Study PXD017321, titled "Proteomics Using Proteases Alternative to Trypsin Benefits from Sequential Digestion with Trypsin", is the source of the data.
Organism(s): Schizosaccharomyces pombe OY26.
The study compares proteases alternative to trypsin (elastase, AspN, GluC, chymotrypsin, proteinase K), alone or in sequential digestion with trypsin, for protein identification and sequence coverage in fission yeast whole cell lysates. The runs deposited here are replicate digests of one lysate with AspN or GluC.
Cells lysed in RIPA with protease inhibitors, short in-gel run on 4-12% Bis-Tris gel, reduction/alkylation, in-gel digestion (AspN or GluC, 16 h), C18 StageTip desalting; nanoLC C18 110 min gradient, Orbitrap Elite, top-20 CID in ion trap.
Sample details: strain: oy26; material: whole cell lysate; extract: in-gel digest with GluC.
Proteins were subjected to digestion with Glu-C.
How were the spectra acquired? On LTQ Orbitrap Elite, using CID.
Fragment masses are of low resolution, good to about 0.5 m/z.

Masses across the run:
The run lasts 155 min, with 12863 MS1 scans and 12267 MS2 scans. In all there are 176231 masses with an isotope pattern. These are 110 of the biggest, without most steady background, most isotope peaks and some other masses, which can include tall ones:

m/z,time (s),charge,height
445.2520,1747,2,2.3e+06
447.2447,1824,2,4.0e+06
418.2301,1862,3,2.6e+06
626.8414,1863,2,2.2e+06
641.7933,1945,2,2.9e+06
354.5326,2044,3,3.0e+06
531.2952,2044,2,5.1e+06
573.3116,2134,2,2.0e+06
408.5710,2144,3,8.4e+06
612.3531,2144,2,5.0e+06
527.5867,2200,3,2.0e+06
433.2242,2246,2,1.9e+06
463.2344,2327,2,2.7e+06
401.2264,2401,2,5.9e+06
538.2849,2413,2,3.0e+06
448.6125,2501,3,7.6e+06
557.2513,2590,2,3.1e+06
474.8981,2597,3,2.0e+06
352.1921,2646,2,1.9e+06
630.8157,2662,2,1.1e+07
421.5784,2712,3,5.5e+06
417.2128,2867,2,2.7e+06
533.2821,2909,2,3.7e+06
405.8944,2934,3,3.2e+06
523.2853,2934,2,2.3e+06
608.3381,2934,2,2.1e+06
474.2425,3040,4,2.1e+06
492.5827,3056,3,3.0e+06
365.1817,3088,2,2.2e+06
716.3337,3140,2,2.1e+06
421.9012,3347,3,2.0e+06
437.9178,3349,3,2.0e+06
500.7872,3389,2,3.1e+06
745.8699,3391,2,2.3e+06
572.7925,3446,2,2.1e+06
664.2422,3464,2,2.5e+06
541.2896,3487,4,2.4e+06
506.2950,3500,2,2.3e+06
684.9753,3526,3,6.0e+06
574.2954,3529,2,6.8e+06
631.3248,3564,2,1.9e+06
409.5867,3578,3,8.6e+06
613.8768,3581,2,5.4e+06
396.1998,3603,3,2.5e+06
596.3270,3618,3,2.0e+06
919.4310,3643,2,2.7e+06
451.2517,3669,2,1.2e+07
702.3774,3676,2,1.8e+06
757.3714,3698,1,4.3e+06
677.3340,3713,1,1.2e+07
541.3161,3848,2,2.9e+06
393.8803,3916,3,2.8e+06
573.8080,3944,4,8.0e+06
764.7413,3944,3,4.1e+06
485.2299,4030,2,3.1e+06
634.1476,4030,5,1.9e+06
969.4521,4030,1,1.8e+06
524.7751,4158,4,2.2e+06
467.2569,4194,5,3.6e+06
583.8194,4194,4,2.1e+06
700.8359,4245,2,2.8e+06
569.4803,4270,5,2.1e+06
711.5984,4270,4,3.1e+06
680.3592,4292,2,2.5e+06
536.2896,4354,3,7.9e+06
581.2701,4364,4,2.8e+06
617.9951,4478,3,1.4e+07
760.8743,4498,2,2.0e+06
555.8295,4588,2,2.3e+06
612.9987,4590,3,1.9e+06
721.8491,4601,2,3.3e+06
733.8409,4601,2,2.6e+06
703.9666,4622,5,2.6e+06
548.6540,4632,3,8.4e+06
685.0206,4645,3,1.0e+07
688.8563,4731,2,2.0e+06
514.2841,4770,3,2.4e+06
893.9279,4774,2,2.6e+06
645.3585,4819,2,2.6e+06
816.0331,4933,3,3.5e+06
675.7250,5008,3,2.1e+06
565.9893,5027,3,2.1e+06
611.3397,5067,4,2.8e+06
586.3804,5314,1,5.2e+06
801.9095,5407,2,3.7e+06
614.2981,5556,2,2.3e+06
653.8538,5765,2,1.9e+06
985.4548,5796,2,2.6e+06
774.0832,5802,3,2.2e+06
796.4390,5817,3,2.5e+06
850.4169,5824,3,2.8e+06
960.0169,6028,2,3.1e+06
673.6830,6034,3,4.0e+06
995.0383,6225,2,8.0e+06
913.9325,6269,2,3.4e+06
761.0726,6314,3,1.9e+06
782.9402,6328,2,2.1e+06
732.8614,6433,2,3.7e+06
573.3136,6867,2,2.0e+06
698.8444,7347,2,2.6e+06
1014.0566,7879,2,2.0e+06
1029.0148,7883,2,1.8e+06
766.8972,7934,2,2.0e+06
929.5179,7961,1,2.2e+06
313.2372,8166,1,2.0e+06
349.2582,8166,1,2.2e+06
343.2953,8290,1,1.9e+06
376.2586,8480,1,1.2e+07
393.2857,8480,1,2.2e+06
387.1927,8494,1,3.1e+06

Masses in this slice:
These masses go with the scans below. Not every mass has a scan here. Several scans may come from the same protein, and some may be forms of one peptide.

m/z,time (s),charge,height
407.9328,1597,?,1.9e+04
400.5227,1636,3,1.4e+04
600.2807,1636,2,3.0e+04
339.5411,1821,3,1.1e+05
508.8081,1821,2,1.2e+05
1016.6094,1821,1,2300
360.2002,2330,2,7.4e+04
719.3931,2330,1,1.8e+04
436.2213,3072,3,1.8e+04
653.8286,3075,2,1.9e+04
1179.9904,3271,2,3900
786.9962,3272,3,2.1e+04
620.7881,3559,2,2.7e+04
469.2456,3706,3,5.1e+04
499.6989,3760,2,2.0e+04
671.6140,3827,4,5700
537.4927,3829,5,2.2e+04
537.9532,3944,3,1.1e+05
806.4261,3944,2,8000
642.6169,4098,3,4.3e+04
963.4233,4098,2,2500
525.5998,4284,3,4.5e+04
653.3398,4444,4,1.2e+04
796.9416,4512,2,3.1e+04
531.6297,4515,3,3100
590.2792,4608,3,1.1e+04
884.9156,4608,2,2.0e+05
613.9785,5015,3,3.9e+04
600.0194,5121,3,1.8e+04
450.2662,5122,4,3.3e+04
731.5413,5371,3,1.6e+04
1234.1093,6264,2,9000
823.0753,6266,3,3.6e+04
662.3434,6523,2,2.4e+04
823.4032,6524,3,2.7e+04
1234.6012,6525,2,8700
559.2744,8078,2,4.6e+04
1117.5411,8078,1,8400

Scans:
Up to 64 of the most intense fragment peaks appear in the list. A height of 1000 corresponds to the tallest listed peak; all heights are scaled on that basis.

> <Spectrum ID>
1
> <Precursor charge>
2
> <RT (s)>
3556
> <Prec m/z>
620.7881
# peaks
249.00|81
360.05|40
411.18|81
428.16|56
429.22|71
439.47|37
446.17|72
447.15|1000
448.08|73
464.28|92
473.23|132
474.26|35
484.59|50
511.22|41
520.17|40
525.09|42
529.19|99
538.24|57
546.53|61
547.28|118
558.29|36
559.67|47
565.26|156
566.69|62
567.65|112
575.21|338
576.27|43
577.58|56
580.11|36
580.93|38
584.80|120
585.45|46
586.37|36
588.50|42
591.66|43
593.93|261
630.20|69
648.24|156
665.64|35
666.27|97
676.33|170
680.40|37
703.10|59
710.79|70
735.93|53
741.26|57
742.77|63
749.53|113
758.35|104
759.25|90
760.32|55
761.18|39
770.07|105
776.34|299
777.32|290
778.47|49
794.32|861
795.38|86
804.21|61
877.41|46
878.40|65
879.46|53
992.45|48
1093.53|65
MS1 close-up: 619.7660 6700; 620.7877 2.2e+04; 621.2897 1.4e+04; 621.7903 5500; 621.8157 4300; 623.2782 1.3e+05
Assignments:
249.00: y2
447.15: y4
575.21: y5
676.33: y6
464.28: b5
565.26: b6
666.27: b7
794.32: b8
992.45: b10
1093.53: b11
429.22: y4-H2O
558.29: y5-NH3
446.17: b5-H2O
547.28: b6-H2O
648.24: b7-H2O
776.34: b8-H2O
448.08: y4 iso1
576.27: y5 iso1
795.38: b8 iso1
Plausible peptides:
#1 AFSSATTQPTTE | 99%
Protein: Probable acyl-CoA desaturase (SPCC1281.06c, O94523)

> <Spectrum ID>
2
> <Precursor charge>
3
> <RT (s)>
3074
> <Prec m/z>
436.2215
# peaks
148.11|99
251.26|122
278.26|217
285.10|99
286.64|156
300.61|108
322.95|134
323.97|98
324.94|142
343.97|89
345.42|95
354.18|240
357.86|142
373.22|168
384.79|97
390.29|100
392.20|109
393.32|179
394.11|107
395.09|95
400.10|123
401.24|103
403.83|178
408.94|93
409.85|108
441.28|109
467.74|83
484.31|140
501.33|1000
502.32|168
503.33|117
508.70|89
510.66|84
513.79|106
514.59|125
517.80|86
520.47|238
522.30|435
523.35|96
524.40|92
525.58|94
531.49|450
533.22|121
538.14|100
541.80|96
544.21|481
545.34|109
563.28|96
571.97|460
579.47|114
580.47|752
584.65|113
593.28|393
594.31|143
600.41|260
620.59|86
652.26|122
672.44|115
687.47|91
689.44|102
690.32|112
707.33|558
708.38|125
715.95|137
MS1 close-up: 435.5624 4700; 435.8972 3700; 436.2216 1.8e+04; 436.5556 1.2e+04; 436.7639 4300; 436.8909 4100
Assignments:
148.11: y1
522.30: y4
593.28: y5
707.33: y6
354.18: y6++
403.83: y7++
467.74: y8++
533.22: y9++
373.22: b3
501.33: b4
251.26: b4++
600.41: b5
357.86: b6++
393.32: b7++
580.47: b10++
484.31: b4-NH3
502.32: b4 iso1
523.35: y4 iso1
594.31: y5 iso1
708.38: y6 iso1
Plausible peptides:
#1 KLMQVNAKMDE | 99%
Protein: Switch-activating protein 1 (sap1, P40847)

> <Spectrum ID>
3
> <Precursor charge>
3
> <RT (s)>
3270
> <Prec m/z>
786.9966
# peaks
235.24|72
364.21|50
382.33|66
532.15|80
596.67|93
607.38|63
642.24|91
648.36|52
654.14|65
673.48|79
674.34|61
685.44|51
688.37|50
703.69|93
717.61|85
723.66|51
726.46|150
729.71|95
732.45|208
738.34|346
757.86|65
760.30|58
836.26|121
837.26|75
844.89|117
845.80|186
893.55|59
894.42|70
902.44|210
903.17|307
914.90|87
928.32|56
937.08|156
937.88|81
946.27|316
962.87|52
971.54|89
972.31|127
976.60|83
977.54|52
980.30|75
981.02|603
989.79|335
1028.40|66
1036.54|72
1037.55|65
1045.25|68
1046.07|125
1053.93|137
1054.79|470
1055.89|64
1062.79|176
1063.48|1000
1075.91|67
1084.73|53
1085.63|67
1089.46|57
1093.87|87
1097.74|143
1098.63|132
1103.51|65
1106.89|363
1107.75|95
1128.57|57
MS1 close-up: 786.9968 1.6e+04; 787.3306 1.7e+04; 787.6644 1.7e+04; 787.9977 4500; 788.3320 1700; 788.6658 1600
Assignments:
235.24: y2
382.33: y3
1128.57: y10
914.90: y16++
1093.87: y19++
729.71: y19+++
532.15: b4
760.30: b6
1103.51: b9
673.48: b11++
844.89: b14++
902.44: b15++
946.27: b16++
989.79: b17++
1062.79: b18++
1106.89: b19++
738.34: b19+++
364.21: y3-H2O
937.08: b16-H2O++
1053.93: b18-H2O++
1097.74: b19-H2O++
Plausible peptides:
#1 (+42.01)-MDNENNKNTKNSQQDSSFSE | 99%
Protein: Glycylpeptide N-tetradecanoyltransferase (nmt1, O43010)

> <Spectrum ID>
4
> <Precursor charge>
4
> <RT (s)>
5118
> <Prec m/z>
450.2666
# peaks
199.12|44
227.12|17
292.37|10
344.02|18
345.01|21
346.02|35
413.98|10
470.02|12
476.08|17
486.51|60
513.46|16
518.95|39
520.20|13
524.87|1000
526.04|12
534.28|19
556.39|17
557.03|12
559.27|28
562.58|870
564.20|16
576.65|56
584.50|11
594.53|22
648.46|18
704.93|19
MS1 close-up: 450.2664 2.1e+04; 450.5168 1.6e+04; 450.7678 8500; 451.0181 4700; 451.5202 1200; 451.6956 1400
Assignments:
559.27: y9++
486.51: y12+++
524.87: y13+++
562.58: y14+++
576.65: b10++
199.12: a2
Plausible peptides:
#1 LLDRLALRSLIEKEE | 99%
Protein: Glycylpeptide N-tetradecanoyltransferase (nmt1, O43010)

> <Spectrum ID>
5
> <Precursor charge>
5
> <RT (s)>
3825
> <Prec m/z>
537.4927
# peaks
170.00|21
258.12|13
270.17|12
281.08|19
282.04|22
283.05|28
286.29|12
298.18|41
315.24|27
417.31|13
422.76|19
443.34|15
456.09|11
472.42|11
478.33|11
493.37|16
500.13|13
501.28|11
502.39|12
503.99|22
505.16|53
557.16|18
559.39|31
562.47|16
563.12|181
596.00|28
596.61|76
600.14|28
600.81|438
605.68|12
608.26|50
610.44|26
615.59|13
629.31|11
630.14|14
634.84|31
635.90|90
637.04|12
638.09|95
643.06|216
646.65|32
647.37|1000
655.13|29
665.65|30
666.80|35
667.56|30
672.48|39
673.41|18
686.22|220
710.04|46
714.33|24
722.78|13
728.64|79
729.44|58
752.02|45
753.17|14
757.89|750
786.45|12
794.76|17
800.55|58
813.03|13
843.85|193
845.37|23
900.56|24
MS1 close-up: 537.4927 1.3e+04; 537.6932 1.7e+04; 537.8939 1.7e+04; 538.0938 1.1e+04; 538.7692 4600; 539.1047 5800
Assignments:
559.39: y5
672.48: y6
800.55: y7
843.85: y15++
563.12: y15+++
600.81: y16+++
643.06: y17+++
757.89: y22+++
315.24: b6++
673.41: y6 iso1
Plausible peptides:
#1 VWKSGAGAQLPMKDTQGQKIVRVGE | 99%
Protein: Probable acyl-CoA desaturase (SPCC1281.06c, O94523)

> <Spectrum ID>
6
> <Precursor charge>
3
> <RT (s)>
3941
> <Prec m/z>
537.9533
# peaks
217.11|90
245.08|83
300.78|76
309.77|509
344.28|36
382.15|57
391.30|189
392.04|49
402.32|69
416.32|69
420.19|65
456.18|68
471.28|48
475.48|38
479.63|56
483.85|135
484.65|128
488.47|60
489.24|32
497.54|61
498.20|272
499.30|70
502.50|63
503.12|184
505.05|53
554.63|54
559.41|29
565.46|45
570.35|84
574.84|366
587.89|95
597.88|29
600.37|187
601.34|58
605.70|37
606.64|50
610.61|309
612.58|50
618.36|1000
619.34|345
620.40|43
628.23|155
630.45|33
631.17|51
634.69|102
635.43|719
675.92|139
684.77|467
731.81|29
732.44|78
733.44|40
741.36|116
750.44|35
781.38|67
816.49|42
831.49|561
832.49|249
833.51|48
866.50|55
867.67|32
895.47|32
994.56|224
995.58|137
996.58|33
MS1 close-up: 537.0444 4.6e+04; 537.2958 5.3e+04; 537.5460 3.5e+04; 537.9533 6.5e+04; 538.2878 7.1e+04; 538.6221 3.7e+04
Assignments:
420.19: y4
618.36: y6
309.77: y6++
781.38: y7
391.30: y7++
634.69: y11++
684.77: y12++
741.36: y13++
245.08: b2
344.28: b3
732.44: b6
831.49: b7
416.32: b7++
994.56: b8
498.20: b8++
503.12: y5-H2O
600.37: y6-H2O
587.89: b10-H2O++
217.11: a2
619.34: y6 iso1
733.44: b6 iso1
832.49: b7 iso1
995.58: b8 iso1
Plausible peptides:
#1 MLVKPYVYPTSGKE | 99%
Protein: ATPase get3 (get3, Q9P7F8)

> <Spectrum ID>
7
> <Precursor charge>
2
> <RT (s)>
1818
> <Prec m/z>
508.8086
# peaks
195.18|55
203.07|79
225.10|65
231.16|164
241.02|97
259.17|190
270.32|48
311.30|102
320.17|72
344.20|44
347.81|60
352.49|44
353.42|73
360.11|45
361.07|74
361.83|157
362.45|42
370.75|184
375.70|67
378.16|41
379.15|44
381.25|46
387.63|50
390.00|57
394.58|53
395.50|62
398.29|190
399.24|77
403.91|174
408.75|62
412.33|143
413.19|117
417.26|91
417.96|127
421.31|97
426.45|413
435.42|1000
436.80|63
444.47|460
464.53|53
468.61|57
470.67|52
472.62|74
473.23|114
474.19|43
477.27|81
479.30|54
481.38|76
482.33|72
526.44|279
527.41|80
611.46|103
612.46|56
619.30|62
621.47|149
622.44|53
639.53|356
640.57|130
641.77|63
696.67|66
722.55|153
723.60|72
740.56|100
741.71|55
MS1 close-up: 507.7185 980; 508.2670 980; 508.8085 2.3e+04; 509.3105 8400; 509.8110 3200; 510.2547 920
Assignments:
378.16: y3
619.30: y5
270.32: b2
398.29: b3
526.44: b4
639.53: b5
740.56: b6
435.42: b7++
259.17: y2-H2O
473.23: y4-H2O
381.25: b3-NH3
621.47: b5-H2O
722.55: b6-H2O
474.19: y4-H2O iso1
527.41: b4 iso1
640.57: b5 iso1
741.71: b6 iso1
Plausible peptides:
#1 RLKKLTEE | 99%
Protein: Switch-activating protein 1 (sap1, P40847)

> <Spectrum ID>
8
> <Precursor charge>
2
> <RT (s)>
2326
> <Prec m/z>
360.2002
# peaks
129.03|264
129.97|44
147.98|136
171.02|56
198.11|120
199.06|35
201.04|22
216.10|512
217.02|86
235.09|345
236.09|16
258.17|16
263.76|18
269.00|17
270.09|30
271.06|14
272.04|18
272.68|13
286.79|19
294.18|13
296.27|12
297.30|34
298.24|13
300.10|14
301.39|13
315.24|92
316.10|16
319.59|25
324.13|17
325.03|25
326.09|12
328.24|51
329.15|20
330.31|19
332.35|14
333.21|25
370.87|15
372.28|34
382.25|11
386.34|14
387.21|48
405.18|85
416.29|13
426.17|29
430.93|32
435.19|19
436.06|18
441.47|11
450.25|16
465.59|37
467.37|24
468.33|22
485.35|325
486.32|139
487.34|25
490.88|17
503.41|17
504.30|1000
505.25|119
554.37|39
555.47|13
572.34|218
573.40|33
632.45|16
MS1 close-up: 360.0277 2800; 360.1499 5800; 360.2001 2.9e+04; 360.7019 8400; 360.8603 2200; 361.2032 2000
Assignments:
147.98: y1
235.09: y2
405.18: y4
504.30: y5
216.10: b2
315.24: b3
372.28: b4
485.35: b5
572.34: b6
387.21: y4-H2O
198.11: b2-H2O
297.30: b3-H2O
467.37: b5-H2O
554.37: b6-H2O
486.32: b5 iso1
505.25: y5 iso1
555.47: b6-H2O iso1
573.40: b6 iso1
Plausible peptides:
#1 SKVGLSE | 99%
Protein: Non-selective voltage-gated ion channel (por1, Q9P544)

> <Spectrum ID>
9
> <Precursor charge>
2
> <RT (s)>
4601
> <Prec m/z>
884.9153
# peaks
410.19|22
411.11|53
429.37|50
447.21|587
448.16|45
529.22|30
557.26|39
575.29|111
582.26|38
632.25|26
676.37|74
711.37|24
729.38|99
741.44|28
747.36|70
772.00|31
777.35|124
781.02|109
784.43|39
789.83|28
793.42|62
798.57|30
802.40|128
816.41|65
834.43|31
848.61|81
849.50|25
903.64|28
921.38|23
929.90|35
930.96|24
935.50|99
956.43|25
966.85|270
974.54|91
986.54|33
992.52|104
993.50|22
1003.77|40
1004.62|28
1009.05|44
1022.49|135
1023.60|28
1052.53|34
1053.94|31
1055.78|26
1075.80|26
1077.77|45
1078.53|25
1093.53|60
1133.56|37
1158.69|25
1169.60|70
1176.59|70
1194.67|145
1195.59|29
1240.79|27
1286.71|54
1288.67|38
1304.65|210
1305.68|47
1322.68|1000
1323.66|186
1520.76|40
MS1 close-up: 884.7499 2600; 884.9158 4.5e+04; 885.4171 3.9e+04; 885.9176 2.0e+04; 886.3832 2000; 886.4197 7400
Against scan 1, the neutral mass is about 528.25 Da heavier. Shared peaks include scan 1's y4, y5 and y6. Shifted by that mass: scan 1's b5 to 992.52 (b11 here), b6 to 1093.53 (b12 here), b7 to 1194.67 (b13 here), b8 to 1322.68 (b14 here), b10 to 1520.76 (b16 here).
Assignments:
447.21: y4
575.29: y5
676.37: y6
777.35: y7
848.61: y8
935.50: y9
1022.49: y10
1169.60: y11
529.22: b6
747.36: b8
834.43: b9
921.38: b10
992.52: b11
1093.53: b12
1194.67: b13
1322.68: b14
1520.76: b16
557.26: y5-H2O
410.19: b5-H2O
582.26: b7-H2O
729.38: b8-H2O
816.41: b9-H2O
974.54: b11-H2O
1176.59: b13-H2O
1304.65: b14-H2O
448.16: y4 iso1
849.50: y8 iso1
993.50: b11 iso1
1023.60: y10 iso1
1195.59: b13 iso1
Plausible peptides:
#1 TAPSATAFSSATTQPTTE | 99%
Protein: Probable acyl-CoA desaturase (SPCC1281.06c, O94523)

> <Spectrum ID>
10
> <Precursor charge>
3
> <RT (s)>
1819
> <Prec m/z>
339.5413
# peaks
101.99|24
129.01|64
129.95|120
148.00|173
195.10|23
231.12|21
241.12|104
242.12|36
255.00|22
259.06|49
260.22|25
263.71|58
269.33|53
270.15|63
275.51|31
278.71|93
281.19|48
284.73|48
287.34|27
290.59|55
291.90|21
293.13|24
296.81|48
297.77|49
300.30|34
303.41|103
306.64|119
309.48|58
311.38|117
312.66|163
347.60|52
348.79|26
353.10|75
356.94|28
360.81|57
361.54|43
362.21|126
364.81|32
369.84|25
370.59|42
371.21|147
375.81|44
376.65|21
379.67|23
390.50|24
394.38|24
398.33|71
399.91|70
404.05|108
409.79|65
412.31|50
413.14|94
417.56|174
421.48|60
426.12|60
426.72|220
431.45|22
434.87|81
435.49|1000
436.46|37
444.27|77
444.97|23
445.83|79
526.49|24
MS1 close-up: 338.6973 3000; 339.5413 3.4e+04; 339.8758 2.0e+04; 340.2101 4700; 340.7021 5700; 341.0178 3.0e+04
The same neutral mass as scan 7, at another charge and at about the same time. Recurring here: that scan's b2, b3 and b7++.
Assignments:
148.00: y1
270.15: b2
398.33: b3
371.21: b6++
435.49: b7++
129.95: y1-H2O
311.38: b5-H2O++
Plausible peptides:
#1 RLKKLTEE | 95%
Protein: Switch-activating protein 1 (sap1, P40847)

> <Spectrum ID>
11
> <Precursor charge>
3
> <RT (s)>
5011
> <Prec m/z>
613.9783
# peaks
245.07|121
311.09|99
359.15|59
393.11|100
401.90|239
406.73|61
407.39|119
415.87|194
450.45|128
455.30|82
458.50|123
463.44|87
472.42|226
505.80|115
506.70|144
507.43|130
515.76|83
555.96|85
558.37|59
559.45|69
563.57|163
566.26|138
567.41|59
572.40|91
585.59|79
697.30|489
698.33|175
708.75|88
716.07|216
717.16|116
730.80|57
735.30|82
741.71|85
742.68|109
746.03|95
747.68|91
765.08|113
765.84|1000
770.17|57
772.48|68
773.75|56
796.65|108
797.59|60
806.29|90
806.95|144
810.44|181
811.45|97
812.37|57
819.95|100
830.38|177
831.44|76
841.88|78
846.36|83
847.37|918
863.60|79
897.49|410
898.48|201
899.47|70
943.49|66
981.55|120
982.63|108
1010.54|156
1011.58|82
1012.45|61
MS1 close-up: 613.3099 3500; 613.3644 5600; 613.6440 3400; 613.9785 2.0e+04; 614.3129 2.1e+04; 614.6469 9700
Assignments:
311.09: y2
566.26: y4
697.30: y5
810.44: y6
897.49: y7
1010.54: y8
505.80: y8++
841.88: y13++
359.15: b6++
830.38: b7
415.87: b7++
943.49: b8
472.42: b8++
515.76: b9++
572.40: b10++
716.07: b12++
765.84: b13++
847.37: b14++
406.73: b7-H2O++
506.70: b9-H2O++
567.41: y4 iso1
698.33: y5 iso1
811.45: y6 iso1
831.44: b7 iso1
898.48: y7 iso1
1011.58: y8 iso1
Plausible peptides:
#1 SAC(+57.02)RNQIISIMRVYE | 99%
Protein: Switch-activating protein 1 (sap1, P40847)

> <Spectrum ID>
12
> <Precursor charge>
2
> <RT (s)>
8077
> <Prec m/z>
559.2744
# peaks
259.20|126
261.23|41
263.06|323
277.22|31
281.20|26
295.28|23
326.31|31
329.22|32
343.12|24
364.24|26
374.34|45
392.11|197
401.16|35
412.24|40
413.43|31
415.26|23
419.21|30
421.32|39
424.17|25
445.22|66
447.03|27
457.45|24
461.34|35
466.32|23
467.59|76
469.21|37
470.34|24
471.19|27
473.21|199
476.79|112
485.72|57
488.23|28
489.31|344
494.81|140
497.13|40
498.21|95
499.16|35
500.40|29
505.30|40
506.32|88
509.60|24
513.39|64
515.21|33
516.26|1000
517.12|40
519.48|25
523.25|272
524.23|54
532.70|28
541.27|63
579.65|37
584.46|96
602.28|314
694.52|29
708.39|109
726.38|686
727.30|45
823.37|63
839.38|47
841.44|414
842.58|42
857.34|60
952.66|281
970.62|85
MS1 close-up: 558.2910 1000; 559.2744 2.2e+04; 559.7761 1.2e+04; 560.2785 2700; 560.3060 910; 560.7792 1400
Assignments:
261.23: y2
419.21: y4
516.26: y5
726.38: y7
841.44: y8
277.22: b2
392.11: b3
489.31: b4
602.28: b5
857.34: b8
970.62: b9
401.16: y4-H2O
498.21: y5-H2O
708.39: y7-H2O
823.37: y8-H2O
259.20: b2-H2O
471.19: b4-H2O
839.38: b8-H2O
364.24: a3
499.16: y5-H2O iso1
517.12: y5 iso1
727.30: y7 iso1
842.58: y8 iso1
Plausible peptides:
#1 (+42.01)-SFDPLPGTLE | 99%
Protein: ATPase get3 (get3, Q9P7F8)

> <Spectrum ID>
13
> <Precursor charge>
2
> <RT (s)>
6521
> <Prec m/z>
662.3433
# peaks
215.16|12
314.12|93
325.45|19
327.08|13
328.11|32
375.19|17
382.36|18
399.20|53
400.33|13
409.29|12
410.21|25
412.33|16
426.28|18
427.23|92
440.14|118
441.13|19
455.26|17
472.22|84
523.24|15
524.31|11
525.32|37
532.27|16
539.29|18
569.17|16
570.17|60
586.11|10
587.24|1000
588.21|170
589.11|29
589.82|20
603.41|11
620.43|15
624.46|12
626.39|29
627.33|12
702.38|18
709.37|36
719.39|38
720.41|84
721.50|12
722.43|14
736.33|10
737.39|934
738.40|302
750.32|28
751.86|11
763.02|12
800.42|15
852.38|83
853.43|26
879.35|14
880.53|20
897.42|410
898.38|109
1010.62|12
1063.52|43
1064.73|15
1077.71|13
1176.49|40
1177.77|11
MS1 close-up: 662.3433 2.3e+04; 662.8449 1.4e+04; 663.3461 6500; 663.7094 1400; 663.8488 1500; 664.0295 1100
Assignments:
472.22: y4
587.24: y5
897.42: y8
314.12: b3
427.23: b4
737.39: b7
852.38: b8
1063.52: b10
1176.49: b11
570.17: y5-NH3
410.21: b4-NH3
719.39: b7-H2O
720.41: b7-NH3
399.20: a4
709.37: a7
588.21: y5 iso1
721.50: b7-NH3 iso1
738.40: b7 iso1
853.43: b8 iso1
898.38: y8 iso1
Plausible peptides:
#1 VDVLPNVDPNLE | 99%
Protein: Spindle pole body component alp14 (alp14, O94534)

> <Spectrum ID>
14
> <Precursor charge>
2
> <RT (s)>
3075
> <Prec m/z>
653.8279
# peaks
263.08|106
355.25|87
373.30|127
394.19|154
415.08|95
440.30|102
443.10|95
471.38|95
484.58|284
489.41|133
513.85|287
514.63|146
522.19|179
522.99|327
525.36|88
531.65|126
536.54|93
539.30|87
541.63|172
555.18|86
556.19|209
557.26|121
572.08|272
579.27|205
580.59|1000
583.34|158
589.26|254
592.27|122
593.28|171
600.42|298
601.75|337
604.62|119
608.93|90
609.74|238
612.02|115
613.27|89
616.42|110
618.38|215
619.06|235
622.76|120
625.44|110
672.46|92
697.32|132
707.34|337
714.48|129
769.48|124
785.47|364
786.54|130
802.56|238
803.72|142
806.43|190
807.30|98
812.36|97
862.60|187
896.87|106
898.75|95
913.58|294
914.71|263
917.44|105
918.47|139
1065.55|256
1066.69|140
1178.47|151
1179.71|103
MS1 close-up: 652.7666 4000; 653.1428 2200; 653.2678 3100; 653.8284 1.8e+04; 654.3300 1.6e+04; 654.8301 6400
Same neutral mass as scan 2, in a different charge state and at about the same time. Recurring here: scan 2's b3, b5, b10++, y4, y5 and y6.
Assignments:
263.08: y2
394.19: y3
522.19: y4
593.28: y5
707.34: y6
806.43: y7
1065.55: y9
1178.47: y10
373.30: b3
600.42: b5
714.48: b6
785.47: b7
913.58: b8
522.99: b9++
580.59: b10++
917.44: y8-NH3
355.25: b3-H2O
583.34: b5-NH3
786.54: b7 iso1
807.30: y7 iso1
1066.69: y9 iso1
Plausible peptides:
#1 KLMQVNAKMDE | 99%
Protein: Switch-activating protein 1 (sap1, P40847)

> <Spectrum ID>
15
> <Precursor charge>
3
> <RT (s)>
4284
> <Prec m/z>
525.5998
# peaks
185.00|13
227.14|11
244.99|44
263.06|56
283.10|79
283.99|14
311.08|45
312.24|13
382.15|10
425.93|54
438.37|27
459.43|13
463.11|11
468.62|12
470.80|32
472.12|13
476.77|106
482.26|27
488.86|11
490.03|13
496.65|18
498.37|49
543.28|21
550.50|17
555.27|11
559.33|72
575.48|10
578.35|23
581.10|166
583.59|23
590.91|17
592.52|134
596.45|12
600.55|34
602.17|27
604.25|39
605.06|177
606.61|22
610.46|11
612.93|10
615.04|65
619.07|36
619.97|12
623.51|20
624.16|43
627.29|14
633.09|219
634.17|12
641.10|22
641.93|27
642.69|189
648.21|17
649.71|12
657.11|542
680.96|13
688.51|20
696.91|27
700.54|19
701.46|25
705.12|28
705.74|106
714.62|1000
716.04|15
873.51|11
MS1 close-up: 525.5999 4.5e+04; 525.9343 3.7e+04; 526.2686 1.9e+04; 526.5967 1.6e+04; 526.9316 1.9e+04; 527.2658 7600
Assignments:
263.06: y2
633.09: y11++
311.08: b2
425.93: b7++
592.52: b10++
657.11: b11++
244.99: y2-H2O
283.10: a2
714.62: y12++ or b12++
Plausible peptides:
#1 FYAKIARIGYEDE | 99%
Protein: Switch-activating protein 1 (sap1, P40847)

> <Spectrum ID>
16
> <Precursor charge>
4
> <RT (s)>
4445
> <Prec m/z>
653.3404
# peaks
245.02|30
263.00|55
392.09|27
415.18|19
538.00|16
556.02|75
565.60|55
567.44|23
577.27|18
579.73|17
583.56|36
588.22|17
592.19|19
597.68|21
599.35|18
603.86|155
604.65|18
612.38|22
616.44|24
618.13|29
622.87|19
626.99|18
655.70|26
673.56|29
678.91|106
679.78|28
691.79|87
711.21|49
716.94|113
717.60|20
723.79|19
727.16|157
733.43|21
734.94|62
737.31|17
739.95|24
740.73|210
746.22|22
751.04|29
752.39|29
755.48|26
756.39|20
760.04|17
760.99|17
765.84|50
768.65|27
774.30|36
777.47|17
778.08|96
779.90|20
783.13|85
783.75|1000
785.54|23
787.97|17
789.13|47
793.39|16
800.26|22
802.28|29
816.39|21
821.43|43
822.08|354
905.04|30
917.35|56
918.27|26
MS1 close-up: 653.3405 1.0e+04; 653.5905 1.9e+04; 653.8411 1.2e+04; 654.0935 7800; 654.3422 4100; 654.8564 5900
Assignments:
263.00: y2
392.09: y3
802.28: y7
917.35: y8
752.39: b8
691.79: b14++
727.16: b15++
905.04: b18++
603.86: b18+++
678.91: b20+++
716.94: b21+++
740.73: b22+++
822.08: b24+++
245.02: y2-H2O
783.75: b16++ or b23+++
918.27: y8 iso1
Plausible peptides:
#1 ALVRAGALKDSDIAALKDPQNAEDE | 99%
Protein: Phosducin-like protein C2A9.09 (SPBC2A9.09, Q9Y7L1)

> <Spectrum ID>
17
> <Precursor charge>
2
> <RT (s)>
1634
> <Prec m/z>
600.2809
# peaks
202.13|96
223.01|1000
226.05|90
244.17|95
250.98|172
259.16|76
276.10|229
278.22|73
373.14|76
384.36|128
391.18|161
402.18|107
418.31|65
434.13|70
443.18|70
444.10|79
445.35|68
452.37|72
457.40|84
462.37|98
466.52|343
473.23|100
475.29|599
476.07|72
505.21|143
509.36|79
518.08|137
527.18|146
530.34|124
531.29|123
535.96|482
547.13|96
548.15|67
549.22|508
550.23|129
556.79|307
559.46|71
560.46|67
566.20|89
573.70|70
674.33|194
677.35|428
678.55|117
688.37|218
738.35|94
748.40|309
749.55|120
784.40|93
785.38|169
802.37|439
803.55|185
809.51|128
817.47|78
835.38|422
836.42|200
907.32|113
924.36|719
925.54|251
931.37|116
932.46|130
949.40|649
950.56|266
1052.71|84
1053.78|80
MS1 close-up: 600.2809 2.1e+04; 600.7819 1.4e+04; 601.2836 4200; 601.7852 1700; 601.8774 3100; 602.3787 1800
Assignments:
276.10: y2
391.18: y3
549.22: y5
677.35: y6
748.40: y7
835.38: y8
418.31: y8++
949.40: y9
475.29: y9++
556.79: y10++
250.98: b2
738.35: b7
924.36: b9
259.16: y2-NH3
373.14: y3-H2O
444.10: y4-H2O
817.47: y8-H2O
931.37: y9-H2O
434.13: b4-H2O
505.21: b5-H2O
907.32: b9-NH3
223.01: a2
550.23: y5 iso1
749.55: y7 iso1
836.42: y8 iso1
925.54: b9 iso1
950.56: y9 iso1
Plausible peptides:
#1 SYNSAKSADKE | 99%
Protein: Putative ATP synthase subunit epsilon, mitochondrial (atp15, P87316)

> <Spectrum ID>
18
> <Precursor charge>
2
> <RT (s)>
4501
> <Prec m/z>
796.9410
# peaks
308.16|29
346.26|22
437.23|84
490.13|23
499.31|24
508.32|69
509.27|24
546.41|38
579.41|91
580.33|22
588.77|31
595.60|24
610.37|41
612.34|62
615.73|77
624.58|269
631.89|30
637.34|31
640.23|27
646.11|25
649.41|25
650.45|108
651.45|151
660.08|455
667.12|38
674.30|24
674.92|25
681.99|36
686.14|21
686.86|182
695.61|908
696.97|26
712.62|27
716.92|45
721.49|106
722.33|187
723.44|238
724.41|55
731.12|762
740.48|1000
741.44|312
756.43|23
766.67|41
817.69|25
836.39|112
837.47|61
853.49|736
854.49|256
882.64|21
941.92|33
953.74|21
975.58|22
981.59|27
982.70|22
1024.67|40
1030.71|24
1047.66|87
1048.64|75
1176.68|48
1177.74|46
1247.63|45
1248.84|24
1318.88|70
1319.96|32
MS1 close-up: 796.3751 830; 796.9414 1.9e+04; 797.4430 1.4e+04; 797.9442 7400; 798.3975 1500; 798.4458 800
Assignments:
346.26: y4
546.41: y6
756.43: y8
853.49: y9
981.59: y10
499.31: b4
612.34: b5
740.48: b6
1047.66: b9
1176.68: b10
1247.63: b11
624.58: b11++
1318.88: b12
660.08: b12++
695.61: b13++
731.12: b14++
836.39: y9-NH3
723.44: b6-NH3
1030.71: b9-NH3
724.41: b6-NH3 iso1
741.44: b6 iso1
854.49: y9 iso1
1319.96: b12 iso1
Plausible peptides:
#1 QITRIQPPIEAAAAN | 99%
Protein: Probable acyl-CoA desaturase (SPCC1281.06c, O94523)

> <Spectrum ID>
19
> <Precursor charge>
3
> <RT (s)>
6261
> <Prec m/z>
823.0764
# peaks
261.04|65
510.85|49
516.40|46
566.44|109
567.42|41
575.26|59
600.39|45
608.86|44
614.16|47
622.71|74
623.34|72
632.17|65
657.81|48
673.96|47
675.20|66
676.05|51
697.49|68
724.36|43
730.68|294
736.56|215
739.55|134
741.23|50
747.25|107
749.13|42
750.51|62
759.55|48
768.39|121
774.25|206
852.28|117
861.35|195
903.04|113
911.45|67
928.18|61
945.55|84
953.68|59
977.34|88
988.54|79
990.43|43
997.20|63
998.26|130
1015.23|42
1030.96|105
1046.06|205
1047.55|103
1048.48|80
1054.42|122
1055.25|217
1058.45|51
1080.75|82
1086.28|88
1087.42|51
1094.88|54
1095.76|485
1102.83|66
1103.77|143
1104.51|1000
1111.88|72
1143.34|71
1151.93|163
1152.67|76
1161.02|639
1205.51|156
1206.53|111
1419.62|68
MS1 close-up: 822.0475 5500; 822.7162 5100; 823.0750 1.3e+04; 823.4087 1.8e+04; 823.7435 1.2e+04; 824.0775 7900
Assignments:
261.04: y2
990.43: y9
1205.51: y11
1419.62: y13
575.26: b11++
632.17: b12++
739.55: b14++
911.45: b17++
1054.42: b20++
1104.51: b21++
1161.02: b22++
566.44: b11-H2O++
988.54: b19-H2O++
747.25: y7 or b7-NH3
861.35: b8-NH3 or b16++
1151.93: b22-H2O++ or b22-NH3++
1206.53: y11 iso1
Plausible peptides:
#1 TSFNDKANGLTISQGWTTANVLE | 99%
Protein: Non-selective voltage-gated ion channel (por1, Q9P544)

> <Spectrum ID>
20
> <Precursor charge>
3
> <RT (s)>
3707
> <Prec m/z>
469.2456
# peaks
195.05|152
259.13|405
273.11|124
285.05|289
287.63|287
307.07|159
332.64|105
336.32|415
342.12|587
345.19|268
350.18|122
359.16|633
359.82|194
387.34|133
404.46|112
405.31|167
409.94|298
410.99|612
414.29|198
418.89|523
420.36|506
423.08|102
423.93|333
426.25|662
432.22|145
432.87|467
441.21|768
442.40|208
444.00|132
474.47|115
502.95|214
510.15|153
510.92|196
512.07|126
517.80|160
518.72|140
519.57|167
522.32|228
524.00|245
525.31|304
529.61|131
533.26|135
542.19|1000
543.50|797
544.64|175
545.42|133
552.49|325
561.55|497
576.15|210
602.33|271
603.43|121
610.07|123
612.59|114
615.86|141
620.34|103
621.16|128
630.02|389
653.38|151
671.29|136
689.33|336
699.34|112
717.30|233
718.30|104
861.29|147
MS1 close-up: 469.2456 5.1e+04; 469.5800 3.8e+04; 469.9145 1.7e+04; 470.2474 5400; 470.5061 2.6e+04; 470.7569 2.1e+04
Assignments:
285.05: y2
342.12: y3
441.21: y4
542.19: y5
689.33: y6
345.19: y6++
861.29: y8
432.22: b3
273.11: b4++
602.33: b5
717.30: b6
359.16: b6++
432.87: b7++
533.26: b9++
630.02: b11++
420.36: b11+++
699.34: b6-H2O
561.55: b10++ or y10++
442.40: y4 iso1
603.43: b5 iso1
718.30: b6 iso1
Plausible peptides:
#1 RKFLGDFTVGHE | 99%
Protein: Non-selective voltage-gated ion channel (por1, Q9P544)

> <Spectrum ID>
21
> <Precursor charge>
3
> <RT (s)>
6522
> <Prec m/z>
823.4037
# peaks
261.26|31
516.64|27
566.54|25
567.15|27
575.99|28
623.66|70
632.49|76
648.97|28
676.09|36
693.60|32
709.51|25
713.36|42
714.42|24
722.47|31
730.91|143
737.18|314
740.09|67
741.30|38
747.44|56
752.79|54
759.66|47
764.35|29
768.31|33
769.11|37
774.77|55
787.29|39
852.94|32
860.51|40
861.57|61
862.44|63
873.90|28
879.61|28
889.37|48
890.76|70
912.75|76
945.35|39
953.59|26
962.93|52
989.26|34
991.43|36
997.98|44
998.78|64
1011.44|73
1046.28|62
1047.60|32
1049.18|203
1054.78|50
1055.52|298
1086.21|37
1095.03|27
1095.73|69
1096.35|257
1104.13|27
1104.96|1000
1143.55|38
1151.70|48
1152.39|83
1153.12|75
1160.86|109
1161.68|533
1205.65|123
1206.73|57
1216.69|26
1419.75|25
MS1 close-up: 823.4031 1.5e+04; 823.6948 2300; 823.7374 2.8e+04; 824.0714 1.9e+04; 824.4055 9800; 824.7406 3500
Against scan 19, this peptide measures about 0.98 Da heavier. The peaks in common include that scan's b12++, b21++, b22++, y2, y11 and y13.
Assignments:
261.26: y2
1205.65: y11
1419.75: y13
764.35: b7
575.99: b11++
632.49: b12++
740.09: b14++
997.98: b19++
1104.96: b21++
1160.86: b22++
862.44: b8-NH3
730.91: b14-H2O++
1152.39: b22-H2O++
1206.73: y11 iso1
Plausible peptides:
#1 TSFNDKAN(+0.98)GLTISQGWTTANVLE | 95%
Protein: Non-selective voltage-gated ion channel (por1, Q9P544)

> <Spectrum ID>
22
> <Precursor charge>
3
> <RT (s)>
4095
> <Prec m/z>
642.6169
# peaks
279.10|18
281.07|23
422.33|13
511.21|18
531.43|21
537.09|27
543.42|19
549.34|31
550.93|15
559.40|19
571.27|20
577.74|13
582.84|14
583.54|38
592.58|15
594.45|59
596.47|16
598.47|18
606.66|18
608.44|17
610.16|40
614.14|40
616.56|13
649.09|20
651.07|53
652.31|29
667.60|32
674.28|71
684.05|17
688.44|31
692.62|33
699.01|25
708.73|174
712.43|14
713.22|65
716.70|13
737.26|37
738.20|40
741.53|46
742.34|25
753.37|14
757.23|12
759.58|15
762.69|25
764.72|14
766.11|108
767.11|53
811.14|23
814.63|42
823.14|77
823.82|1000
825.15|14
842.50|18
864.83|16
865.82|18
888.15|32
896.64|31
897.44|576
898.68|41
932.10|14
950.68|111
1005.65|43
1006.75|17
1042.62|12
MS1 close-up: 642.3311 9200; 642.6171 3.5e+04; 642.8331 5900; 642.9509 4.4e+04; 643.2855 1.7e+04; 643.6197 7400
Assignments:
281.07: y2
594.45: b11++
651.07: b12++
708.73: b13++
766.11: b14++
823.82: b15++
Plausible peptides:
#1 LGKRDSSVNDDLDDDFD | 99%
Protein: Phosducin-like protein C2A9.09 (SPBC2A9.09, Q9Y7L1)

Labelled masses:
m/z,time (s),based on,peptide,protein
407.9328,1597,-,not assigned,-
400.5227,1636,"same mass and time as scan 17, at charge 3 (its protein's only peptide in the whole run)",SYNSAKSADKE,atp15 (rests on one peptide)
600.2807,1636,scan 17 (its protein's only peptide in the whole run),SYNSAKSADKE,atp15 (rests on one peptide)
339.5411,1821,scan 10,RLKKLTEE,sap1
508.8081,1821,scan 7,RLKKLTEE,sap1
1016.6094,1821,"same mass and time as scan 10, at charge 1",RLKKLTEE,sap1
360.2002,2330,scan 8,SKVGLSE,por1
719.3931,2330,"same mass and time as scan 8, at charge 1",SKVGLSE,por1
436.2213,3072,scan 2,KLMQVNAKMDE,sap1
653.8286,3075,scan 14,KLMQVNAKMDE,sap1
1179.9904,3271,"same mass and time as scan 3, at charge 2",(+42.01)-MDNENNKNTKNSQQDSSFSE,nmt1
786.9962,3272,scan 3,(+42.01)-MDNENNKNTKNSQQDSSFSE,nmt1
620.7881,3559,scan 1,AFSSATTQPTTE,SPCC1281.06c
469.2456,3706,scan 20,RKFLGDFTVGHE,por1
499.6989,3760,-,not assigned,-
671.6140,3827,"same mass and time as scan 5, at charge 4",VWKSGAGAQLPMKDTQGQKIVRVGE,SPCC1281.06c
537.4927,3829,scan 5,VWKSGAGAQLPMKDTQGQKIVRVGE,SPCC1281.06c
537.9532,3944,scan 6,MLVKPYVYPTSGKE,get3
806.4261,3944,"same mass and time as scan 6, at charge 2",MLVKPYVYPTSGKE,get3
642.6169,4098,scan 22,LGKRDSSVNDDLDDDFD,SPBC2A9.09
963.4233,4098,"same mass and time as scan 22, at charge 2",LGKRDSSVNDDLDDDFD,SPBC2A9.09
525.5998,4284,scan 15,FYAKIARIGYEDE,sap1
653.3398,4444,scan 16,ALVRAGALKDSDIAALKDPQNAEDE,SPBC2A9.09
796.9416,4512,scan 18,QITRIQPPIEAAAAN,SPCC1281.06c
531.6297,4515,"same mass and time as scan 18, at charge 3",QITRIQPPIEAAAAN,SPCC1281.06c
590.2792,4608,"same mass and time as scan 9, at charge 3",TAPSATAFSSATTQPTTE,SPCC1281.06c
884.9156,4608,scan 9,TAPSATAFSSATTQPTTE,SPCC1281.06c
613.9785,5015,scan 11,SAC(+57.02)RNQIISIMRVYE,sap1
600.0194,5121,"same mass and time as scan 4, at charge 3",LLDRLALRSLIEKEE,nmt1
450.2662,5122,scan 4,LLDRLALRSLIEKEE,nmt1
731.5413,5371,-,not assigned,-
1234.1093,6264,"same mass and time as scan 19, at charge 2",TSFNDKANGLTISQGWTTANVLE,por1
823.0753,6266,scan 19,TSFNDKANGLTISQGWTTANVLE,por1
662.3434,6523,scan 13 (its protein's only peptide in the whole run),VDVLPNVDPNLE,alp14 (rests on one peptide)
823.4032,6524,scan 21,TSFNDKAN(+0.98)GLTISQGWTTANVLE,por1
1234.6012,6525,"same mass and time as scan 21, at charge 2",TSFNDKAN(+0.98)GLTISQGWTTANVLE,por1
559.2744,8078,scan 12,(+42.01)-SFDPLPGTLE,get3
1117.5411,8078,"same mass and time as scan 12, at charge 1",(+42.01)-SFDPLPGTLE,get3

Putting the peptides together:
- Scans 1, 5, 9 and 18: 4 peptides of Probable acyl-CoA desaturase (SPCC1281.06c, O94523). These scans cover residues 2-19 and 440-479 of its 479 residues.
- Scans 2, 7, 10, 11, 14 and 15: 4 peptides of Switch-activating protein 1 (sap1, P40847). These scans cover residues 59-71, 79-93, 149-156 and 180-190 of its 254 residues.
- Scans 3 and 4: 2 peptides of Glycylpeptide N-tetradecanoyltransferase (nmt1, O43010). These scans cover residues 1-20 and 26-40 of its 466 residues.
- Scans 6 and 12: 2 peptides of ATPase get3 (get3, Q9P7F8). These scans cover residues 2-11 and 316-329 of its 329 residues.
- Scans 8, 19, 20 and 21: 3 peptides of Non-selective voltage-gated ion channel (por1, Q9P544). These scans cover residues 58-87 and 132-143 of its 282 residues.
- Scans 16 and 22: 2 peptides of Phosducin-like protein C2A9.09 (SPBC2A9.09, Q9Y7L1). These scans cover residues 192-233 of its 233 residues.